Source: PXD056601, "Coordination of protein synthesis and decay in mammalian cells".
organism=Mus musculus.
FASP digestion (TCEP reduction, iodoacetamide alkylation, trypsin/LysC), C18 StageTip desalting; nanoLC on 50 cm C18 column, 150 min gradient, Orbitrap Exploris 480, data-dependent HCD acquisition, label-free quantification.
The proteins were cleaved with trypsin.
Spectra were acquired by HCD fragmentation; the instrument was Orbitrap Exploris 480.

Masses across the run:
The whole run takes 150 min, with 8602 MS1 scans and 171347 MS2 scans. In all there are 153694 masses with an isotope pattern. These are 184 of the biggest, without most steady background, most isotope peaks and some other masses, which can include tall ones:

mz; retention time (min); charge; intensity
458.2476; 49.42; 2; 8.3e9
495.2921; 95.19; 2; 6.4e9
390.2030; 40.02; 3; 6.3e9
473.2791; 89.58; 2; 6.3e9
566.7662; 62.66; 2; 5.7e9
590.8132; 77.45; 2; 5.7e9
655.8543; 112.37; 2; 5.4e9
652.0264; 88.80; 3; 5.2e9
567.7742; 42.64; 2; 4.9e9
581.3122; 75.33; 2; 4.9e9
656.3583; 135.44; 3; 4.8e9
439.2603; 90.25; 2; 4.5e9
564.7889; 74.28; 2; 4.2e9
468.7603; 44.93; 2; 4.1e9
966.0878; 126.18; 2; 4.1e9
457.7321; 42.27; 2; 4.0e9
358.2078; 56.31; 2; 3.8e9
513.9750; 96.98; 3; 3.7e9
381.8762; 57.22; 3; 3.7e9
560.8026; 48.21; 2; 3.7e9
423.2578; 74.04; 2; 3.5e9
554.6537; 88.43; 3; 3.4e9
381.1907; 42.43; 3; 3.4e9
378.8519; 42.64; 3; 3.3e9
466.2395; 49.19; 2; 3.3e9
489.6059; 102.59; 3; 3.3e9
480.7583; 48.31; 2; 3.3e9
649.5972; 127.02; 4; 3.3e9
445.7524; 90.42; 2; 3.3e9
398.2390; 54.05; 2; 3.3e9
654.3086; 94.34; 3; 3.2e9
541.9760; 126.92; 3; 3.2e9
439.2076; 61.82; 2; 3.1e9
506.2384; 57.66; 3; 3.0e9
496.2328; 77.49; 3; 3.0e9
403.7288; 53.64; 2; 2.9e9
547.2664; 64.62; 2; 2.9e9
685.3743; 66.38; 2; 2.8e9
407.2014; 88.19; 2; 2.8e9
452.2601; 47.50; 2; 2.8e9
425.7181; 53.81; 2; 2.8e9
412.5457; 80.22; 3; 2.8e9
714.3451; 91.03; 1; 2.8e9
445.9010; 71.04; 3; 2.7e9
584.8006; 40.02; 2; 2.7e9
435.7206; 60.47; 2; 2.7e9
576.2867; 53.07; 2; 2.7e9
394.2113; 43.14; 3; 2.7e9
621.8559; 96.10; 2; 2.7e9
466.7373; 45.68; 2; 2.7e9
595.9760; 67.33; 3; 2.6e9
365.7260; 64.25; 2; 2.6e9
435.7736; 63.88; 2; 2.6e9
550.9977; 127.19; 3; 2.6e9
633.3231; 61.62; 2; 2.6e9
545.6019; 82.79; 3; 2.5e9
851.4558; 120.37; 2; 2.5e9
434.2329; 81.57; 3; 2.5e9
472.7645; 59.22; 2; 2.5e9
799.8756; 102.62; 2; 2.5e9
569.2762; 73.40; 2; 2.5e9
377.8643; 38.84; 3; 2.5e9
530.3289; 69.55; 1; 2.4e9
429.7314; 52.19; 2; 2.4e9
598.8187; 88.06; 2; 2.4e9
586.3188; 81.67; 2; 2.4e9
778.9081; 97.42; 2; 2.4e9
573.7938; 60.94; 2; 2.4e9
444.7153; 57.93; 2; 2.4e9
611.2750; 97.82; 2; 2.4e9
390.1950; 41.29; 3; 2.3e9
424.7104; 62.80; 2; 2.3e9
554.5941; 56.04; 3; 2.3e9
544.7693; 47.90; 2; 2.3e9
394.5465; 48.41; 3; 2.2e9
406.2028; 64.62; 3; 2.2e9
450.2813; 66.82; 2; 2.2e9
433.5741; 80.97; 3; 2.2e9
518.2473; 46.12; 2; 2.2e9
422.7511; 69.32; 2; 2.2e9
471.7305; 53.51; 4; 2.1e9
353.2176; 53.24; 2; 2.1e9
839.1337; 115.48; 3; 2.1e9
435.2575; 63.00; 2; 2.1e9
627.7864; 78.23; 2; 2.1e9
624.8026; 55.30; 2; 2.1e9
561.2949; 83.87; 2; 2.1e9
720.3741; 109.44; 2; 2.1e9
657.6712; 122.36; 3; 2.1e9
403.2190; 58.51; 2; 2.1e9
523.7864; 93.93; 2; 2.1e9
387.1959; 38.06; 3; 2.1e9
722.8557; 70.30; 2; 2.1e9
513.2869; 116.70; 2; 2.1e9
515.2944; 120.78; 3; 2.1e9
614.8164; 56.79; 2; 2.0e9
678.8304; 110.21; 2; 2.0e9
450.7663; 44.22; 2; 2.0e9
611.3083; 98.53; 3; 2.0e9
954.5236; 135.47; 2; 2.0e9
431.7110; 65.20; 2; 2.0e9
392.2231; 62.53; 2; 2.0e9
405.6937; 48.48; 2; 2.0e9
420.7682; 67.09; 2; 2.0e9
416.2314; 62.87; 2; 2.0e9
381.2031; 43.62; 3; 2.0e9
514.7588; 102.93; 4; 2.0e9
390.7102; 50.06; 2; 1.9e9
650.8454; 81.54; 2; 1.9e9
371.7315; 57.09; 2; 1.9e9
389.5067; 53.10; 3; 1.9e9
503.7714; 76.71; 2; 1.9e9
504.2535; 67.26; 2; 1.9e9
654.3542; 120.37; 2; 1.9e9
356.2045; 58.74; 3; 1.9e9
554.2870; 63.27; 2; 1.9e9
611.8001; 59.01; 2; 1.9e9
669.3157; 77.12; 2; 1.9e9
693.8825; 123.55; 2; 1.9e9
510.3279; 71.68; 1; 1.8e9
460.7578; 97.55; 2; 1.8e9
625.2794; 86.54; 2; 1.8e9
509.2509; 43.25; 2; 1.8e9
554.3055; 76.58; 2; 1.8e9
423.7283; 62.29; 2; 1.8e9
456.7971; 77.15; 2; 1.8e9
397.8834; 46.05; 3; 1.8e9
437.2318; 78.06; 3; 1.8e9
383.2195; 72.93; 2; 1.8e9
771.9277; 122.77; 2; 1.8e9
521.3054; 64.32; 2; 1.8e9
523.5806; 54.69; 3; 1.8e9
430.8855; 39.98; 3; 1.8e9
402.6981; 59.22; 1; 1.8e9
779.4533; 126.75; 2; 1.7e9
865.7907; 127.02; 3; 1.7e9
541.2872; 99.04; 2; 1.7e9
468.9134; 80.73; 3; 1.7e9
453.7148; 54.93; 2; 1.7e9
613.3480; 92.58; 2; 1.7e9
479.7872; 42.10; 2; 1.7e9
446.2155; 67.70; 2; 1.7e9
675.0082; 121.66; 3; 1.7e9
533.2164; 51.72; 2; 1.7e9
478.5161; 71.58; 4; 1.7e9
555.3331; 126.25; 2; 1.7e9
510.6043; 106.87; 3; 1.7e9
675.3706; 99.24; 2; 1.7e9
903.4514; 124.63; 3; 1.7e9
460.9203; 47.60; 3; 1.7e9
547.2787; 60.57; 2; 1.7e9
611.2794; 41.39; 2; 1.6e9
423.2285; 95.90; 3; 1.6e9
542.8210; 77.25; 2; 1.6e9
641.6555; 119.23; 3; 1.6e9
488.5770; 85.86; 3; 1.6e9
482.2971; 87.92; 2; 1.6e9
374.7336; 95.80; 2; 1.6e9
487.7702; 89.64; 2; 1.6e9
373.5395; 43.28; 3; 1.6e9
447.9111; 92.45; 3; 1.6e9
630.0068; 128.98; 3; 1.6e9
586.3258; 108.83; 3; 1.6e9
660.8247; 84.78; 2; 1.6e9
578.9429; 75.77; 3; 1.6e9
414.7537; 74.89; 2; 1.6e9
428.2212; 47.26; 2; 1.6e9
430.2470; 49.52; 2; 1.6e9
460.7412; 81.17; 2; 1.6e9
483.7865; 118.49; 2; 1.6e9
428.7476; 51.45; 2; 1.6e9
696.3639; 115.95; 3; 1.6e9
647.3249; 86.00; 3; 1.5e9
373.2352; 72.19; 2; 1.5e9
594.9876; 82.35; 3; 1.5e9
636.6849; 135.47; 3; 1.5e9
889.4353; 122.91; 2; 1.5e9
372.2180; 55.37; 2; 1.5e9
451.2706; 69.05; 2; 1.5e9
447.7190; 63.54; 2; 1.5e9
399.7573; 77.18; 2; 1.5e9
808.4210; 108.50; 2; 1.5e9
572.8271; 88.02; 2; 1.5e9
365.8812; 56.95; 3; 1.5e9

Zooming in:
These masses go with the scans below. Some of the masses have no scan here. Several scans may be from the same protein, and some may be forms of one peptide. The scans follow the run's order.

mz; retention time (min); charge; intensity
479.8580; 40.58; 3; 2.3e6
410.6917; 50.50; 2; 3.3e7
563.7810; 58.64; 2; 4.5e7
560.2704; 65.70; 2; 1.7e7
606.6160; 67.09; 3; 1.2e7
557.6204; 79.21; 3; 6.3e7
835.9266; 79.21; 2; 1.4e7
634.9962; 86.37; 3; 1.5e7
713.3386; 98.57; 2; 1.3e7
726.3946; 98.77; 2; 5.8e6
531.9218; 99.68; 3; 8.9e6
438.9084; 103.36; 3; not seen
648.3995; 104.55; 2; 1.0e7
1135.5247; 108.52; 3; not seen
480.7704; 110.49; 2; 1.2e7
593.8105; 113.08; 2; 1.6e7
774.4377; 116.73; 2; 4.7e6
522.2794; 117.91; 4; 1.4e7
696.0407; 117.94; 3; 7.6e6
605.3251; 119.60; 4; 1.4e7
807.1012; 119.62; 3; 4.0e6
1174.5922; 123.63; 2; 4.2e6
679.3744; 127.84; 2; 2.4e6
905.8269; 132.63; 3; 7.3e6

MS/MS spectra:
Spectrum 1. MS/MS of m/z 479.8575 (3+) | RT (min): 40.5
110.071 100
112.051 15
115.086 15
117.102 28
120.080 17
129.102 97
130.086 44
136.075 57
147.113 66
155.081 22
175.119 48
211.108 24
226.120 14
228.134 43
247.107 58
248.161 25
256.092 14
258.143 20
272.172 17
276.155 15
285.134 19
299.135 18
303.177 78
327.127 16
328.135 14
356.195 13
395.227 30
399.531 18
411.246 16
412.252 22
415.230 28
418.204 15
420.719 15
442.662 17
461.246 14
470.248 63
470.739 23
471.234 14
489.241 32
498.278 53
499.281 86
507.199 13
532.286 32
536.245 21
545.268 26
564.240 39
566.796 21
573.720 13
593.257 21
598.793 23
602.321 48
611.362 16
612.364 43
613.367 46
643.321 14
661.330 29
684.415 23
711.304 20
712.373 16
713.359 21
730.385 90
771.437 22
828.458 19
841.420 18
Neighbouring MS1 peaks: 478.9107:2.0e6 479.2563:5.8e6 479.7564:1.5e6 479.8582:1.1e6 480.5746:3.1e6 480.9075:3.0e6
What each peak is: y1 147.113, y2 276.155, y4 536.245, y5 593.257, y10²⁺ 573.720, y1-H2O 129.102, y1-NH3 130.086, y2-H2O 258.143, y9-H2O²⁺ 507.199, b8-H2O²⁺ 442.662, imm H 110.071, imm Y 136.075
Rank 1: QYDEDGHGMEEK (confidence 90%)

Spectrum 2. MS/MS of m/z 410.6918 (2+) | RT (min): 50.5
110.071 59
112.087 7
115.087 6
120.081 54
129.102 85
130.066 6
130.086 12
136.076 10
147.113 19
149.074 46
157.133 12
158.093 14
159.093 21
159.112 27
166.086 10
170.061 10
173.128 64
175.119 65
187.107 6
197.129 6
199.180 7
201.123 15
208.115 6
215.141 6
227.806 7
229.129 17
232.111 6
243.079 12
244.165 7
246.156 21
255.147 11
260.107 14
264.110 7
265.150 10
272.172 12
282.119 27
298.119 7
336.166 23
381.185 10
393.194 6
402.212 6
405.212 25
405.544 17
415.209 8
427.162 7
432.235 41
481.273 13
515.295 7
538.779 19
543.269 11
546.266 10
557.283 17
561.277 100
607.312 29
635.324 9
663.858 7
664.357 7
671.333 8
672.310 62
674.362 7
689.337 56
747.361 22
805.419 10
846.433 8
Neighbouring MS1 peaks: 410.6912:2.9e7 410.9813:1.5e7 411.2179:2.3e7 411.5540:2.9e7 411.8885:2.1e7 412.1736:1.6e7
What each peak is: y1 175.119, y2 246.156, y5 561.277, y7 689.337, b3 260.107, y1-NH3 158.093, y2-NH3 229.129, y7-NH3 672.310, a3 232.111, imm R-NH3 112.087
Rank 1: MAGAM[Oxidation]PAR (confidence 90%)

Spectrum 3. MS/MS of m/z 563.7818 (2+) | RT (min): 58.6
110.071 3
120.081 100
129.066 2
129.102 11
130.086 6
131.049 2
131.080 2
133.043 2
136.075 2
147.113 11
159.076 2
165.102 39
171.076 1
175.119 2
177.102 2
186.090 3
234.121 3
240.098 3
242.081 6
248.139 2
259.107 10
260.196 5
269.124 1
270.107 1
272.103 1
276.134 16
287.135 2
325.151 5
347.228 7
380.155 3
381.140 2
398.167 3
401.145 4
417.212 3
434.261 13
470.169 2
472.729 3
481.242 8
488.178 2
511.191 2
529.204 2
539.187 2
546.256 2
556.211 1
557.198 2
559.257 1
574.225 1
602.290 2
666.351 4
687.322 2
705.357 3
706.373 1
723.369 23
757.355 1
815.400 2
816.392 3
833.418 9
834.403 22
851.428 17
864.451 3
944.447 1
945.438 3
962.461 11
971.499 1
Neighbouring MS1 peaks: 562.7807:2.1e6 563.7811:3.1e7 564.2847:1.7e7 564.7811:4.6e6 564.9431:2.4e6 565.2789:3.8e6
What each peak is: y1 147.113, y2 260.196, y3 347.228, y4 434.261, y6 666.351, y7 723.369, y8 851.428, b2 276.134, y1-H2O 129.102, y1-NH3 130.086, y7-H2O 705.357, y8-H2O 833.418, y8-NH3 834.403, y8-H2O²⁺ 417.212, y9-NH3 962.461, y9-H2O²⁺ 481.242, b2-NH3 259.107, a2 248.139, int. GT-CO 131.080, int. GT 159.076, int. QGT-H2O 269.124, int. QGT 287.135, imm F 120.081
Rank 1: FQQGTMSSLK (confidence 99%)

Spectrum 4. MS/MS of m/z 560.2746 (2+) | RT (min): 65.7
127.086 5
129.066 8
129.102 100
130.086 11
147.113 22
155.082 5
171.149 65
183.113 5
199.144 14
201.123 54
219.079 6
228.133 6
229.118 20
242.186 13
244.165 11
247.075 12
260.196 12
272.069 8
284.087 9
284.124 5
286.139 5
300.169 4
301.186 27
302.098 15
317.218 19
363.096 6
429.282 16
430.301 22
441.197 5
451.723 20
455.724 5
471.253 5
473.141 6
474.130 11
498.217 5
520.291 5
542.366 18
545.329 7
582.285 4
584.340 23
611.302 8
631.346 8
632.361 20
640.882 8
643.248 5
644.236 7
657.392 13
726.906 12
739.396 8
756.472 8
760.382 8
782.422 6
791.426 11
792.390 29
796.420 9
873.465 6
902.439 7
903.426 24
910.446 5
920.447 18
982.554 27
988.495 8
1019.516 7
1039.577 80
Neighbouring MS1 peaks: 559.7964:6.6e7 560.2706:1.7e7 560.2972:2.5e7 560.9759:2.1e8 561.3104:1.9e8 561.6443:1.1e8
What each peak is: y1 147.113, y2 260.196, y5 631.346, y6 760.382, y7 873.465, y8 988.495, b2 247.075, y1-H2O 129.102, y1-NH3 130.086, y2-H2O 242.186, a2 219.079
Rank 1: MDLEDQQIK (confidence 90%)
Probably mixed in: VVQC[Carbamidomethyl]SDLGLK [z=2] - b2 199.144, y3 317.218, y4 430.301, y5 545.329, y6 632.361, y7 792.390, y8 920.447, y9 1019.516

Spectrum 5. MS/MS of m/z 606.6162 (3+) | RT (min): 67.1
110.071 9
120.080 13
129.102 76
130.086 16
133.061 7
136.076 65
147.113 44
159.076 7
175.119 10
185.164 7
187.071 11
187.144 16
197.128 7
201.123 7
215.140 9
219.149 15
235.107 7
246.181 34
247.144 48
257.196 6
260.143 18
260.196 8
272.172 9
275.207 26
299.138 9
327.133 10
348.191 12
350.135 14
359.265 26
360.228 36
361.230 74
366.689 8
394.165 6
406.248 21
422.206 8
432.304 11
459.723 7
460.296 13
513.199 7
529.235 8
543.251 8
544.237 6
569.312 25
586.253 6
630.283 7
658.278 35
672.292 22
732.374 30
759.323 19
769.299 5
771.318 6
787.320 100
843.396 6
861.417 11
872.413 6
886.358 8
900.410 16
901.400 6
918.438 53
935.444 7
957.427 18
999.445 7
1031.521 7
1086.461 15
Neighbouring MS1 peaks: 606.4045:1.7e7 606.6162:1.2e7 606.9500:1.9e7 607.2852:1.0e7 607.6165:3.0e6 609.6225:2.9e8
What each peak is: y1 147.113, y2 275.207, y3 406.248, y4 569.312, y5 732.374, y5²⁺ 366.689, y6 861.417, y7 918.438, y7²⁺ 459.723, y8 1031.521, b4 529.235, b5 658.278, b6 787.320, b6²⁺ 394.165, b7 900.410, b8 957.427, b9 1086.461, y1-H2O 129.102, y1-NH3 130.086, y2-H2O 257.196, y6-H2O²⁺ 422.206, a5 630.283, a6 759.323, a7 872.413, int. GE-CO 159.076, int. GE 187.071, int. MK 260.143, int. YY-CO 299.138, int. YY 327.133, int. GEY 350.135, int. GEYY 513.199, int. QREE 543.251, int. REEE 544.237, imm Y 136.076
Rank 1: DQREEELGEYYMKK (confidence 99%)

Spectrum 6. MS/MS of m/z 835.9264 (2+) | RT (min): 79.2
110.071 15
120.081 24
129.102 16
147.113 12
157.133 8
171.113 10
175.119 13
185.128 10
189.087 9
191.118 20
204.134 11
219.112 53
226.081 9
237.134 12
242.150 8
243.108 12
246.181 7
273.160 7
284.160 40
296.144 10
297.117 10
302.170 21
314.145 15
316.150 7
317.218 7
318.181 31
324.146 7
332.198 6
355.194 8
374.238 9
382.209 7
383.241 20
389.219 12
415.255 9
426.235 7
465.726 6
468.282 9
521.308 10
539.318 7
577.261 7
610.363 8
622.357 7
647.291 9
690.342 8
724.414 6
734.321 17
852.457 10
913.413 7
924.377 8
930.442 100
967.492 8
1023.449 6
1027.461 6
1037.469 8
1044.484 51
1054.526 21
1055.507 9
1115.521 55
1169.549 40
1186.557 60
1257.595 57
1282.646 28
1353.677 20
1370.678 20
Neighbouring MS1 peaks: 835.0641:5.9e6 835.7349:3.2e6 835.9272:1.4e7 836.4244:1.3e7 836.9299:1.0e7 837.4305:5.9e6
What each peak is: y1 147.113, y2 246.181, y3 383.241, y5 610.363, y6 724.414, y7 852.457, y8 967.492, y9 1054.526, y10 1169.549, y11 1282.646, y12 1353.677, b2 219.112, b3 318.181, b4 389.219, y1-H2O 129.102, a2 191.118, int. AVA 242.150, int. LDS 316.150, imm H 110.071, imm F 120.081
Rank 1: FAVALDSDQNNIHVK (confidence 99%)

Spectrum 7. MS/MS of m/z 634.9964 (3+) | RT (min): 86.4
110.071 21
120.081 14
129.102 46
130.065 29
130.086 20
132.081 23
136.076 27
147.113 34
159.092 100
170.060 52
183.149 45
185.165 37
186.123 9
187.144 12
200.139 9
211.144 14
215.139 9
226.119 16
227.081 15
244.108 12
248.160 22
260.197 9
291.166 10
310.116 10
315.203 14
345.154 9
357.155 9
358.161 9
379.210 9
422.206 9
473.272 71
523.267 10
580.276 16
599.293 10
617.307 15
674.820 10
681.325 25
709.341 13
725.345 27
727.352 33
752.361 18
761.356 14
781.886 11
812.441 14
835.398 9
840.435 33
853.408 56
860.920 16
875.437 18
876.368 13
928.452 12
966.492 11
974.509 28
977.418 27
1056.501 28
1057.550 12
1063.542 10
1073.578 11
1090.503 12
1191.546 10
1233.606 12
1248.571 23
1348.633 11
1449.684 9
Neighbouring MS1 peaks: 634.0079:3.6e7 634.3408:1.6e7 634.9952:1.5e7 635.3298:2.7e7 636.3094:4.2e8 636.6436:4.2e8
What each peak is: y1 147.113, y3 291.166, y4 422.206, y6 580.276, y7 681.325, y8 752.361, y9 853.408, y10 966.492, y11 1063.542, b3 379.210, b7 727.352, b8 840.435, y1-H2O 129.102, y1-NH3 130.086, y9-H2O 835.398, y11-H2O²⁺ 523.267, b7-H2O 709.341, a8 812.441, imm H 110.071, imm F 120.081
Rank 1: IQHGFSGIPITATGTMGSK (confidence 99%)

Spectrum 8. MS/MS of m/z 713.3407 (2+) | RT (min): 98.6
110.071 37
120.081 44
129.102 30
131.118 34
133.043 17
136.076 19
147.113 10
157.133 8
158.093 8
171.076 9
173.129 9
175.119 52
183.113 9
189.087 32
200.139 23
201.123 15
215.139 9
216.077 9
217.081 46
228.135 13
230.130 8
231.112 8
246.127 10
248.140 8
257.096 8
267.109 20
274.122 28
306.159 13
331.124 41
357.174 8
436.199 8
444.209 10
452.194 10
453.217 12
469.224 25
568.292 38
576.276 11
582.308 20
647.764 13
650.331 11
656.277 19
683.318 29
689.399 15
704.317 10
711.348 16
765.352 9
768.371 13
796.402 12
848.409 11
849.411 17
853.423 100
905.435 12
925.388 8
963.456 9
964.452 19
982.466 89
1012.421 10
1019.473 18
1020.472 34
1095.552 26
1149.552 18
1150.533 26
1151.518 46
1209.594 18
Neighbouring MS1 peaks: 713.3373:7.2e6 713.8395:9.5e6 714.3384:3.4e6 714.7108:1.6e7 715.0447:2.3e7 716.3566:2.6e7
What each peak is: y1 175.119, y2 306.159, y3 469.224, y4 568.292, y5 683.318, y6 796.402, y7 853.423, y8 982.466, y9 1095.552, y10 1209.594, b2 217.081, b3 331.124, b4 444.209, y1-NH3 158.093, y3-NH3 452.194, y8-H2O 964.452, a2 189.087, int. NL-CO 200.139, int. NL 228.135, int. ENL 357.174, imm Y 136.076
Rank 1: SENLEGLDVYMR (confidence 90%)
Probably mixed in: HEPLVLFC[Carbamidomethyl]ESC[Carbamidomethyl]DTLTC[Carbamidomethyl]R [z=3] - b2 267.109, y3 436.199, y5 650.331, b6 689.399, y6 765.352, y7 925.388, y8 1012.421

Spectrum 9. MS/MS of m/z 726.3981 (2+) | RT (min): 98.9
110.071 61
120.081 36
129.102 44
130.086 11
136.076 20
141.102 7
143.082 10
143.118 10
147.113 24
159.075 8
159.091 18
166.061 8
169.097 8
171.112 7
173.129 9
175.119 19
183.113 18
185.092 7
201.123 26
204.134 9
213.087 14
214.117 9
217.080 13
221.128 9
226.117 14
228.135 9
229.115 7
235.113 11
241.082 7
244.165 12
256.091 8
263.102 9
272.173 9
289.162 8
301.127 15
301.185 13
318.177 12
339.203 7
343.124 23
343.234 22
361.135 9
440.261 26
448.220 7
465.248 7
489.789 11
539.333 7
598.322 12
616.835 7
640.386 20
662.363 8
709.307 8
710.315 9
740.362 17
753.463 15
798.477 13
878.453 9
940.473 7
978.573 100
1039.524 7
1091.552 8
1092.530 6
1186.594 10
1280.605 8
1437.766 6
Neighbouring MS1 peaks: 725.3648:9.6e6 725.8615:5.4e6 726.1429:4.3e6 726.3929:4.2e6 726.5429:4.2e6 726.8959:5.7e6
What each peak is: y1 175.119, y2 272.173, y4 440.261, y5 539.333, y6 640.386, y7 753.463, y9 978.573, y9²⁺ 489.789, b2 217.080, b4 361.135, b3-H2O 256.091, b4-H2O 343.124, int. LPQ 339.203
Rank 1: DTGSLPQLTVPAPR (confidence 99%)

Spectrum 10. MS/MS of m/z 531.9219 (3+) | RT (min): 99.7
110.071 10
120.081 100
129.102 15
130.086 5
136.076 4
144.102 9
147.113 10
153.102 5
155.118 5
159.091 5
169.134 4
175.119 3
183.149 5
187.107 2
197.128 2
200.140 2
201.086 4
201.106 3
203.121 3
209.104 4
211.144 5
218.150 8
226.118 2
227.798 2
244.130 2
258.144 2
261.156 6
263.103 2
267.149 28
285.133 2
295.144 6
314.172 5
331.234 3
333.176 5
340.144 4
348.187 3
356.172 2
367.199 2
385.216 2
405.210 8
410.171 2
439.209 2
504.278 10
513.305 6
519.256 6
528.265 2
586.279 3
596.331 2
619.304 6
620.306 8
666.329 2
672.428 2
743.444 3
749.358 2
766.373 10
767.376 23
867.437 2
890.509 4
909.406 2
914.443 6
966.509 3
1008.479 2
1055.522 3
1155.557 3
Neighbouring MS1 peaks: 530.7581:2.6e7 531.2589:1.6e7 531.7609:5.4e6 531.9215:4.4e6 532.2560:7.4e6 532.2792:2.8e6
What each peak is: y1 147.113, y3 333.176, y4 519.256, y5 666.329, y7 909.406, y8 1008.479, y9 1155.557, b4 439.209, b5 586.279, y1-H2O 129.102, y1-NH3 130.086, y2-H2O 258.144, a2 203.121, int. MAH 340.144, int. AHF 356.172, imm H 110.071, imm F 120.081, imm W 159.091
Rank 1: VMAHFVENFWGEK (confidence 99%)
Probably mixed in: FFFDVGSNK [z=2] - y2 261.156, b2 295.144, y3 348.187, y4 405.210, y5 504.278, y6 619.304, y7 766.373

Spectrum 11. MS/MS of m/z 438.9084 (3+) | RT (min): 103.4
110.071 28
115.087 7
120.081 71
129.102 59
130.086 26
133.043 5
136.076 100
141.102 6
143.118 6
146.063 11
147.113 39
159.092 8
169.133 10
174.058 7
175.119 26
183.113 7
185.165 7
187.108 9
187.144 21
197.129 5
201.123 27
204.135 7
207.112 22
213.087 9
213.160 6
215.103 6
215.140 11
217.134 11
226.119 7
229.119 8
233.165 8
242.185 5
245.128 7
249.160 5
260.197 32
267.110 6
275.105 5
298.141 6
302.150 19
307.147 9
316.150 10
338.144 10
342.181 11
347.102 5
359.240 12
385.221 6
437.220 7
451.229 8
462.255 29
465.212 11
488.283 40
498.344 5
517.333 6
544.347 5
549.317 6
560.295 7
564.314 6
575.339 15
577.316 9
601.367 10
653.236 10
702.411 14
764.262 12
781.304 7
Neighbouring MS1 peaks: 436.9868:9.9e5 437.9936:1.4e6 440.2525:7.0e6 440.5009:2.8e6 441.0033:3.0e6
What each peak is: y1 147.113, y2 260.197, y4 462.255, y5 575.339, b5 577.316, y1-H2O 129.102, y1-NH3 130.086, y2-H2O 242.185, a5 549.317, int. ISD-H2O 298.141, int. PFG 302.150, int. ISD 316.150, int. PFGY 465.212, imm F 120.081, imm Y 136.076
Rank 1: KFPFGYISDLK (confidence 99%)

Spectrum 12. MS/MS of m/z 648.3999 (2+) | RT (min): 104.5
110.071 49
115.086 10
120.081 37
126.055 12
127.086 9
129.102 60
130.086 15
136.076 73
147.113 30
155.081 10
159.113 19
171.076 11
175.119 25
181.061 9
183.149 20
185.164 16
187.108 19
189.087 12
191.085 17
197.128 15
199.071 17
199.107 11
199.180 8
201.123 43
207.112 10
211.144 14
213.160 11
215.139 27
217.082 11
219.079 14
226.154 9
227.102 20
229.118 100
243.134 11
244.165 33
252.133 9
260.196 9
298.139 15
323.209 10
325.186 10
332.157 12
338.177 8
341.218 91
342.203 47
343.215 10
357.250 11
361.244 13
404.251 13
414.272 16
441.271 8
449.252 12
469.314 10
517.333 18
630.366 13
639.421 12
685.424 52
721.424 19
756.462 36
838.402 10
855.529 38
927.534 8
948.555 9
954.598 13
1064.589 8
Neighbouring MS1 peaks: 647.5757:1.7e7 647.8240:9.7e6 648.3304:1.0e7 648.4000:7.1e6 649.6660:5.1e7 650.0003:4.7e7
What each peak is: y1 147.113, y2 260.196, y3 361.244, y5 517.333, y7 685.424, y7²⁺ 343.215, y8 756.462, y9 855.529, y10 954.598, b2 229.118, b3 342.203, b4 441.271, y1-H2O 129.102, y1-NH3 130.086, a2 201.123, int. PAGV 325.186
Rank 1: VELVVAPAGVTLK (confidence 99%)

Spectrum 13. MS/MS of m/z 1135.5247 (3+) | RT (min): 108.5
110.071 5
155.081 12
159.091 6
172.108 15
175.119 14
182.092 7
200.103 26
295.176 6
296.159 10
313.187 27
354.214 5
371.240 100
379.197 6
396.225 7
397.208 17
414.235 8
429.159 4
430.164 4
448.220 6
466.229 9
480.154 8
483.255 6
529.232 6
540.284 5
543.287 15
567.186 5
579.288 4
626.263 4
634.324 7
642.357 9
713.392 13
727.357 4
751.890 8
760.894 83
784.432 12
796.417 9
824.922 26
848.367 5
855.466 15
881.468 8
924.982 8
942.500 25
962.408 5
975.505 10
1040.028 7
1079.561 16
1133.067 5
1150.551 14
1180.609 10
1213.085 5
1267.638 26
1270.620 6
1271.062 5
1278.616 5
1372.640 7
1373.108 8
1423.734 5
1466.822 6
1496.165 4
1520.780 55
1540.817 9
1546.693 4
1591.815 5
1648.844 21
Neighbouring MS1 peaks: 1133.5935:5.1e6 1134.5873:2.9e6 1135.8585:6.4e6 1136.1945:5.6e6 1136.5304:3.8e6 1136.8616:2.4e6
What each peak is: y1 175.119, y3 371.240, y5 543.287, y6 642.357, y7 713.392, y8 784.432, y9 855.466, y10 942.500, y11 1079.561, y11²⁺ 540.284, y12 1180.609, y13 1267.638, y13²⁺ 634.324, y15 1423.734, y16 1520.780, y16²⁺ 760.894, y17 1591.815, y17²⁺ 796.417, y18 1648.844, y18²⁺ 824.922, y19²⁺ 881.468, y20²⁺ 924.982, y21²⁺ 975.505, y22²⁺ 1040.028, y23²⁺ 1133.067, y24²⁺ 1213.085, y27²⁺ 1372.640, y29²⁺ 1496.165, y30²⁺ 1546.693, b2 200.103, b3 313.187, b4 414.235, y3-NH3 354.214, y16-H2O²⁺ 751.890, b2-H2O 182.092, b3-H2O 295.176, b3-NH3 296.159, b4-H2O 396.225, b4-NH3 397.208, b5-H2O 483.255, b8-NH3 848.367, b9-H2O 962.408, b27-H2O²⁺ 1373.108, a2 172.108, int. PG 155.081, int. C[Carbamidomethyl]GFD 480.154, int. PGVSTH 579.288, imm H 110.071, imm W 159.091
Rank 1: QALTSC[Carbamidomethyl]GFDC[Carbamidomethyl]WETSIGAPGVSTHSAAAVGDPVR (confidence 99%)

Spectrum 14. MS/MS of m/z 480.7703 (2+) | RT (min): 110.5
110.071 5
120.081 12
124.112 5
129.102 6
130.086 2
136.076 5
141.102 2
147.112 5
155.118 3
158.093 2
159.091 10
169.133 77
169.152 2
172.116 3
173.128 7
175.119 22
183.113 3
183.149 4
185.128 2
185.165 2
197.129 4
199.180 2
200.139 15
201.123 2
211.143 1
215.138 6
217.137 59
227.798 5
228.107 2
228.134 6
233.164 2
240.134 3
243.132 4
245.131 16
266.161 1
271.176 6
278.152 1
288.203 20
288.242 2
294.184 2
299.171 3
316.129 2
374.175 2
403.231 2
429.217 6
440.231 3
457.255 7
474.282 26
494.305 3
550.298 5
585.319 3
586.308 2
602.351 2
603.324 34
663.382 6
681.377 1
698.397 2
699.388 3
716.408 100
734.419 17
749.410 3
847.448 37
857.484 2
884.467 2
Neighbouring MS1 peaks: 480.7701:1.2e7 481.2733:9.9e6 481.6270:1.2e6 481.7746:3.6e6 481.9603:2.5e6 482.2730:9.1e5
What each peak is: y1 175.119, y2 288.203, y3 474.282, y4 603.324, y5 716.408, y6 847.448, b2 245.131, y1-NH3 158.093, y2-NH3 271.176, y3-NH3 457.255, y4-H2O 585.319, y5-H2O 698.397, y5-NH3 699.388, a2 217.137, int. LE-CO 215.138, int. LE 243.132, int. EW 316.129, int. MLE 374.175, imm W 159.091
Rank 1: LMLEWIR (confidence 99%)
Probably mixed in: NLAIFDLR [z=2] - b2 228.134, b3 299.171, y3 403.231, y4 550.298, y5 663.382, y6 734.419

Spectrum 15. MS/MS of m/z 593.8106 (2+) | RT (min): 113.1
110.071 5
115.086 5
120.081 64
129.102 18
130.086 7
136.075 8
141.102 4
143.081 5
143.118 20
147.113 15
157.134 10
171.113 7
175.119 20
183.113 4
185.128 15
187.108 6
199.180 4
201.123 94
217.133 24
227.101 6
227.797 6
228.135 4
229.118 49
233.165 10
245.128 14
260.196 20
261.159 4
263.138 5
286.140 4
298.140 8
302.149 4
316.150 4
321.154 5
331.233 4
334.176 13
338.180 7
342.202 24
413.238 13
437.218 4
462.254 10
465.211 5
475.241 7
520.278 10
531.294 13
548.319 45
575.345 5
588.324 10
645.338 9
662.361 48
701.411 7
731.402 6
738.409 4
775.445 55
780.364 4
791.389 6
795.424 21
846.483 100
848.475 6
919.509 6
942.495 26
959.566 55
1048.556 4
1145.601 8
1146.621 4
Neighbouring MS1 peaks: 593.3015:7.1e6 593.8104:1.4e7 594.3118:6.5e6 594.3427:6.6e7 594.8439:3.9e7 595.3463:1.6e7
Relative to scan 11, this peptide measures about 128.10 Da lighter. The peaks in common include that scan's y1, y2, y4 and y5.
What each peak is: y1 147.113, y2 260.196, y4 462.254, y5 575.345, y6 738.409, y7 795.424, y8 942.495, y9²⁺ 520.278, b2 245.128, y1-H2O 129.102, y1-NH3 130.086, a2 217.133, int. ISD-H2O 298.140, int. PFG 302.149, int. ISD 316.150, int. GYI 334.176, int. PFGY 465.211, imm F 120.081, imm Y 136.075
Rank 1: FPFGYISDLK (confidence 99%)
Probably mixed in: DIIALNPLYR [z=2] - y1 175.119, b2 229.118, y2 338.180, b3 342.202, b4 413.238, y4 548.319, y5 662.361, y6 775.445, y7 846.483, y8 959.566

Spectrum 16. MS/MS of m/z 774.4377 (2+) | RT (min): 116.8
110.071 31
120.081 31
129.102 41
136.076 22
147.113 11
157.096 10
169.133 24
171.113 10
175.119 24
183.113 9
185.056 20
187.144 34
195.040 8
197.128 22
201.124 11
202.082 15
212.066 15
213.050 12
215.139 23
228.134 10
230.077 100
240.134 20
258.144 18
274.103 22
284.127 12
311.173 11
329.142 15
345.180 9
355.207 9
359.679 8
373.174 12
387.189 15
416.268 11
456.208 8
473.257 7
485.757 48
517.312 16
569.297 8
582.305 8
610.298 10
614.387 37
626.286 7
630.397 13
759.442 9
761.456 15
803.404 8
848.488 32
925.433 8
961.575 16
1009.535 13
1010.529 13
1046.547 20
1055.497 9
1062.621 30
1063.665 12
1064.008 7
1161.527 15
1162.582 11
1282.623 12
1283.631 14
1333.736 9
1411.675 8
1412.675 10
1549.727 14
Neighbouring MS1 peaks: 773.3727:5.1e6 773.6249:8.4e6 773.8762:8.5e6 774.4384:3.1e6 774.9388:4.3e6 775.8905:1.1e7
What each peak is: y1 147.113, y6 614.387, y7 761.456, y8 848.488, y9 961.575, y10 1062.621, y13 1333.736, b2 215.139, b4 387.189, y1-H2O 129.102, b2-H2O 197.128, b6-H2O 569.297, a2 187.144, int. SGI-H2O 240.134, int. SGI 258.144, int. TGD 274.103, int. TGDV 373.174, imm F 120.081
Rank 1: ITGDVTISFPSGIIK (confidence 99%)
Probably mixed in: DNVAGVTLPVFEHYHEGTDSYELTGLAR [z=4] - y1 175.119, b2 230.077, y5 517.312, y6 630.397, y7 759.442, y9 1009.535, y12 1282.623, y13 1411.675

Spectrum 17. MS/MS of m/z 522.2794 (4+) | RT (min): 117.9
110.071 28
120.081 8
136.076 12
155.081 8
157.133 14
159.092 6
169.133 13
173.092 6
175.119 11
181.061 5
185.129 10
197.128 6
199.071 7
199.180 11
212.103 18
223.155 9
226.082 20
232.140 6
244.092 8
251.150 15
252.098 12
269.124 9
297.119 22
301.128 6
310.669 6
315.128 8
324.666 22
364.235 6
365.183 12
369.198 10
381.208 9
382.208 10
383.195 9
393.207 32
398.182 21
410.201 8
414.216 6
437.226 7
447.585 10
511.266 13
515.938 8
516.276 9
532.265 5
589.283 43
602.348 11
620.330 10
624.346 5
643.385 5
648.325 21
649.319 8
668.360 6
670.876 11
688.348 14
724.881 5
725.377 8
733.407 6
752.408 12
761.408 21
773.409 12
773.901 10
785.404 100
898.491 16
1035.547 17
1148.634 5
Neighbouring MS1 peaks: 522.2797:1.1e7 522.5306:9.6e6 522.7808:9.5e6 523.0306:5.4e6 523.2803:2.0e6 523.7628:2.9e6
What each peak is: y1 175.119, y2 232.140, y3 369.198, y4 532.265, y5 589.283, y6 688.348, y7 785.404, y7²⁺ 393.207, y8 898.491, y9 1035.547, y10 1148.634, y12²⁺ 724.881, y13²⁺ 773.409, y13³⁺ 515.938, b2 244.092, b3 315.128, b2-H2O 226.082, b3-H2O 297.119, b4-H2O 410.201, b6-H2O 620.330, int. AL-CO 157.133, int. PV-CO 169.133, int. AL 185.129, int. PV 197.128, int. PN 212.103, int. LH-CO 223.155, int. LH 251.150, int. NW 301.128, int. LHL 364.235, int. PNW 398.182, int. NWL 414.216, int. WLH 437.226, int. LPNW 511.266, int. PNWLH 648.325, int. PNWLHL 761.408, imm H 110.071, imm Y 136.076, imm W 159.092, y13³⁺ M+1 516.276, y12²⁺ M+1 725.377
Rank 1: ENALLPNWLHLPVGYHGR (confidence 99%)

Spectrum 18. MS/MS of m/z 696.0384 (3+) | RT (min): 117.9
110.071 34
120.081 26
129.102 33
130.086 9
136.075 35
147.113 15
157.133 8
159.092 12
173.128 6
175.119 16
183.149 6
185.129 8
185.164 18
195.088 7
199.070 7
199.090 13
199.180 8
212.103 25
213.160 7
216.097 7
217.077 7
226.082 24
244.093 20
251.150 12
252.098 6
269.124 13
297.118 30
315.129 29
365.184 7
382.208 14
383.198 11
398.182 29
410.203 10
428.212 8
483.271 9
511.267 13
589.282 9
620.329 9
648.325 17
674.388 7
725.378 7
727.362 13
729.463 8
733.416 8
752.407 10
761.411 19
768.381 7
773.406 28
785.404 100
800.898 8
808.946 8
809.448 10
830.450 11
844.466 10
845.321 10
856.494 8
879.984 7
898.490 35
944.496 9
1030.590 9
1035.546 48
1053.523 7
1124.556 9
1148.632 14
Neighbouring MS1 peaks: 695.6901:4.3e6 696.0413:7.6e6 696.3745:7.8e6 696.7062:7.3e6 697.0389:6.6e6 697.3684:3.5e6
Same neutral mass as scan 17, in a different charge state and at about the same time. The peaks in common include that scan's b3, y1, y5, y7, y8, y9, y10 and y13²⁺.
What each peak is: y1 175.119, y5 589.282, y7 785.404, y8 898.490, y9 1035.546, y10 1148.632, y13²⁺ 773.406, b2 244.093, b3 315.129, b4 428.212, y7-NH3 768.381, b2-H2O 226.082, b3-H2O 297.118, b4-H2O 410.203, a2 216.097, int. AL-CO 157.133, int. AL 185.129, int. HG 195.088, int. PN 212.103, int. LH 251.150, int. PNW 398.182, int. LPNW 511.267, int. PNWLH 648.325, int. PNWLHL 761.411, imm H 110.071, imm Y 136.075, imm W 159.092
Rank 1: ENALLPNWLHLPVGYHGR (confidence 99%)

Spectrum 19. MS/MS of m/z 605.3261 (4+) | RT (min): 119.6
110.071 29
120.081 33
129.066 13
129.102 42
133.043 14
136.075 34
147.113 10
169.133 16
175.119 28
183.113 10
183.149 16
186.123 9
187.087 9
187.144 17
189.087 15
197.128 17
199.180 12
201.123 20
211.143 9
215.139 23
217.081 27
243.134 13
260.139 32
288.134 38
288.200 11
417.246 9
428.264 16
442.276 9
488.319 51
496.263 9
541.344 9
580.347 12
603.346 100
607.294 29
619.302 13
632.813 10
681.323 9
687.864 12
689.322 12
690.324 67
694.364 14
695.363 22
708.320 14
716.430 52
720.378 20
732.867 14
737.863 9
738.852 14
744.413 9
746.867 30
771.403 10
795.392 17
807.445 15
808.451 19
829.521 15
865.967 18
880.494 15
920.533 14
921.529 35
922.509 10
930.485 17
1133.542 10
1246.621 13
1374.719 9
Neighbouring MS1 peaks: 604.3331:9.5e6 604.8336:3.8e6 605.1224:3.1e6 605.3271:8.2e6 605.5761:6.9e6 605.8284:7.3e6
What each peak is: y1 175.119, y2 288.200, y4 488.319, y5 603.346, y6 716.430, y7 829.521, b11²⁺ 632.813, b12²⁺ 690.324, b13²⁺ 746.867, b14²⁺ 795.392, b12-H2O²⁺ 681.323, b13-H2O²⁺ 737.863, imm H 110.071
Rank 1: AEQEHLKIEEGDLPLIDSLIR (confidence 99%)

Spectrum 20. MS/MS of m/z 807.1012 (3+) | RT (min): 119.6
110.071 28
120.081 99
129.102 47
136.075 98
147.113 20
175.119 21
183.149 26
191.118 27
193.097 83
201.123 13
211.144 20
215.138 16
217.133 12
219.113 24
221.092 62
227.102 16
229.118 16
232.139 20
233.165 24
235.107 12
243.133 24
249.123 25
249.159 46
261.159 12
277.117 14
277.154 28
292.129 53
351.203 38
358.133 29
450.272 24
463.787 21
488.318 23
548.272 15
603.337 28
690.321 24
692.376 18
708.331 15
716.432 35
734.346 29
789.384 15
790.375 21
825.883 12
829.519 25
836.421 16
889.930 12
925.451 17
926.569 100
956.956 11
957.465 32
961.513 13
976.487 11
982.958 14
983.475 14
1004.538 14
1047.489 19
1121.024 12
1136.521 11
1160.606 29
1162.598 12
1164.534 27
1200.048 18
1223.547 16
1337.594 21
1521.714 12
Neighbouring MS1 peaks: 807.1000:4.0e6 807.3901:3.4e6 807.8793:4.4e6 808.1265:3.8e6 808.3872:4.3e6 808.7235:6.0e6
What each peak is: y1 175.119, y4 488.318, y5 603.337, y6 716.432, y7 829.519, y8 926.569, y8²⁺ 463.787, b6 708.331, b7 836.421, b12²⁺ 690.321, b17-NH3²⁺ 957.465, imm H 110.071
Rank 1: AEQEHLKIEEGDLPLIDSLIR selected as M+1 (confidence 90%)

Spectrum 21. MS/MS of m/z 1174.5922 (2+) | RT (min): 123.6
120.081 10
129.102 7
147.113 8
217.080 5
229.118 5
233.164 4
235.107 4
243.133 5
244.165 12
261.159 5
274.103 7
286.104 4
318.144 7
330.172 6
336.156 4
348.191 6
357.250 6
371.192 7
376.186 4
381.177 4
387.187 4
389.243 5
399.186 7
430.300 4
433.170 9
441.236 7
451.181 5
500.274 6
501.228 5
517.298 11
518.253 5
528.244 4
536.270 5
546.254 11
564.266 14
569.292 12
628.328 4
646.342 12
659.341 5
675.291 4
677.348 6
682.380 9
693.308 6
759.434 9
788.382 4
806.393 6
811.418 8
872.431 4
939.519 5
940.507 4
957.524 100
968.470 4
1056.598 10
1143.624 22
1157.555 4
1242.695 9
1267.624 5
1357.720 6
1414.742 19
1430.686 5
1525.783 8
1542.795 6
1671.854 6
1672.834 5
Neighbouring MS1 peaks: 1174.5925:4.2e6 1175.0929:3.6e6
What each peak is: y1 147.113, y3 389.243, y4 517.298, y5 646.342, y6 759.434, y8 957.524, y9 1056.598, y10 1143.624, y11 1242.695, y12 1357.720, y13 1414.742, y14 1542.795, y15 1671.854, b2 229.118, b5 564.266, b6 677.348, b7 806.393, y1-H2O 129.102, y4-NH3 500.274, y5-H2O 628.328, y8-H2O 939.519, y8-NH3 940.507, y14-NH3 1525.783, b4-H2O 399.186, b5-H2O 546.254, b6-H2O 659.341, b7-H2O 788.382, a5 536.270, int. DT 217.080, int. FL-CO 233.164, int. SF 235.107, int. LE 243.133, int. FL 261.159, int. TSF-H2O 318.144, int. TSF 336.156, int. SFL 348.191, int. LEQ 371.192, int. PTLE 441.236, int. DTSF 451.181, int. PTLEQ 569.292, int. PTLEQL 682.380, imm F 120.081
Rank 1: LDTSFLEQGDVSVPTLEQLEK (confidence 99%)

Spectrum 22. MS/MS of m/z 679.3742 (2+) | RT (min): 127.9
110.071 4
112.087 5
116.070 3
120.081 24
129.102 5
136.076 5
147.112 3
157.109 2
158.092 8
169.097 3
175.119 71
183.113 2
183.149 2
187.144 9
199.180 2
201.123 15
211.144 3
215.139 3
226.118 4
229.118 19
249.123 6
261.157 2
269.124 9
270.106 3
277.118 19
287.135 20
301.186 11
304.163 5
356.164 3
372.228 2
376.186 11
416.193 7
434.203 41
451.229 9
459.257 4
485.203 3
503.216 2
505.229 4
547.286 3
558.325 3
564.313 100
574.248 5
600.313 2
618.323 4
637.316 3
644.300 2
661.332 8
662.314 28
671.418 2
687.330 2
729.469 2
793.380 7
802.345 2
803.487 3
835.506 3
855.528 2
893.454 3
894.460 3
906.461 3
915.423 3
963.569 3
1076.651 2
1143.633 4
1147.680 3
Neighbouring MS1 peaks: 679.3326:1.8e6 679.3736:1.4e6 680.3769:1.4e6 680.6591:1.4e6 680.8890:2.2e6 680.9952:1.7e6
What each peak is: y1 147.112, y3 301.186, y4 372.228, y5 459.257, y6 558.325, y7 671.418, y9 855.528, b4 503.216, b5 574.248, b6 687.330, y1-H2O 129.102, b3-H2O 356.164, b4-H2O 485.203
Rank 1: [Acetyl]-MLSEALLVSAPGK (confidence 90%)

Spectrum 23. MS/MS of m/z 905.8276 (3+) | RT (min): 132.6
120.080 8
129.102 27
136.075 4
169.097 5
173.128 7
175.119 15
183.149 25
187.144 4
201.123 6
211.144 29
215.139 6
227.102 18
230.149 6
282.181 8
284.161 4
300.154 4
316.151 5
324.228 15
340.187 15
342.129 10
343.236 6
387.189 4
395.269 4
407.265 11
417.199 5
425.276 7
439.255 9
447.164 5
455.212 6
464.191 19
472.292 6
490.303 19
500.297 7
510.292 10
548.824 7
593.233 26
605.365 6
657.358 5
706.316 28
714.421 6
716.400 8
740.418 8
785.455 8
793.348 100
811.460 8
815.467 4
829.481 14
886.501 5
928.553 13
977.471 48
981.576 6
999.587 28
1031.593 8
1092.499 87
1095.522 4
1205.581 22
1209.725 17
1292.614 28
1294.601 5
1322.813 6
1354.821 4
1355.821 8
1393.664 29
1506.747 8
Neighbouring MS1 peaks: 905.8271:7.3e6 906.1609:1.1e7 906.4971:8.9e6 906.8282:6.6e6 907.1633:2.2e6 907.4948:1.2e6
What each peak is: y1 175.119, y3 464.191, y4 593.233, y5 706.316, y6 793.348, y8 977.471, y9 1092.499, y10 1205.581, y11 1292.614, y12 1393.664, y13 1506.747, b2 215.139, b3 343.236, b4 490.303, b6 716.400, b7 829.481, b8 928.553, b9 999.587, b9²⁺ 500.297, b10²⁺ 548.824, b11 1209.725, b11²⁺ 605.365, b12 1322.813, y3-NH3 447.164, b4-H2O 472.292, b9-H2O 981.576, a2 187.144, int. AP 169.097, int. SI-CO 173.128, int. PL-CO 183.149, int. SI 201.123, int. PL 211.144, int. PE 227.102, int. TK 230.149, int. APL 282.181, int. IDA 300.154, int. SID 316.151, int. PLL 324.228, int. PEI 340.187, int. SIDA 387.189, int. TSID 417.199, int. PLLT 425.276, int. PEIV 439.255, int. PEIVA 510.292, imm F 120.080
Rank 1: LTKFPEIVAPLLTSIDAISLEC[Carbamidomethyl]ER (confidence 99%)

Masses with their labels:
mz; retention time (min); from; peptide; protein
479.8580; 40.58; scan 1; QYDEDGHGMEEK; Klc4
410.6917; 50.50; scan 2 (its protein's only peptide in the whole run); MAGAM[Oxidation]PAR; Arnt2 (rests on one peptide)
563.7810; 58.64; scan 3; FQQGTMSSLK; Mvk
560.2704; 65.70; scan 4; MDLEDQQIK; Supt5h
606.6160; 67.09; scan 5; DQREEELGEYYMKK; Supt5h
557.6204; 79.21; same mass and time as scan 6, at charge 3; FAVALDSDQNNIHVK; Supt5h
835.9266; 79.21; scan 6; FAVALDSDQNNIHVK; Supt5h
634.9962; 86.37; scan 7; IQHGFSGIPITATGTMGSK; Impdh1
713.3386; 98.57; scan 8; SENLEGLDVYMR; Saal1
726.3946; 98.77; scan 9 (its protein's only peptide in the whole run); DTGSLPQLTVPAPR; Ankhd1 (rests on one peptide)
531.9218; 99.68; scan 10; VMAHFVENFWGEK; Fcho2
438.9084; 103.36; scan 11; KFPFGYISDLK; Serpinb1a (or a close relative)
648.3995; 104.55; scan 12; VELVVAPAGVTLK; Impdh1
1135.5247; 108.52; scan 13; QALTSC[Carbamidomethyl]GFDC[Carbamidomethyl]WETSIGAPGVSTHSAAAVGDPVR; Mvk
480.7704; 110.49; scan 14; LMLEWIR; Saal1
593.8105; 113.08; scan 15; FPFGYISDLK; Serpinb1a (or a close relative)
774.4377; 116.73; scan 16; ITGDVTISFPSGIIK; Fcho2
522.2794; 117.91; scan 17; ENALLPNWLHLPVGYHGR; Fah
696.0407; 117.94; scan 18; ENALLPNWLHLPVGYHGR; Fah
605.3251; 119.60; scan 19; AEQEHLKIEEGDLPLIDSLIR; Saal1
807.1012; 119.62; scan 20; AEQEHLKIEEGDLPLIDSLIR selected as M+1; Saal1
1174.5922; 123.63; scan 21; LDTSFLEQGDVSVPTLEQLEK; Mvk
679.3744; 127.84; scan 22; [Acetyl]-MLSEALLVSAPGK; Mvk
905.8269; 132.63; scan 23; LTKFPEIVAPLLTSIDAISLEC[Carbamidomethyl]ER; Mvk

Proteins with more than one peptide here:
- Scans 3, 13, 21, 22 and 23: 5 peptides of Mevalonate kinase (Mvk, Q9R008). These scans cover residues 1-13, 70-90, 216-225, 254-277 and 358-390 of its 395 residues.
- Scans 4, 5 and 6: 3 peptides of Transcription elongation factor SPT5 (Supt5h, O55201). These scans cover residues 129-142, 581-595 and 1061-1069 of its 1082 residues.
- Scans 7 and 12: 2 peptides of Inosine-5'-monophosphate dehydrogenase 1 (Impdh1, P50096). These scans cover residues 135-153 and 183-195 of its 514 residues.
- Scans 8, 14, 19 and 20: 3 peptides of Protein SAAL1 (Saal1, Q9D2C2). These scans cover residues 217-223, 258-269 and 338-358 of its 474 residues.
- Scans 10 and 16: 2 peptides of F-BAR domain only protein 2 (Fcho2, Q3UQN2). These scans cover residues 2-14 and 568-582 of its 809 residues.
- Scans 11 and 15: 2 peptides of Leukocyte elastase inhibitor A (Serpinb1a, Q9D154). These scans cover residues 203-213 of its 379 residues. Each could also come from a close relative.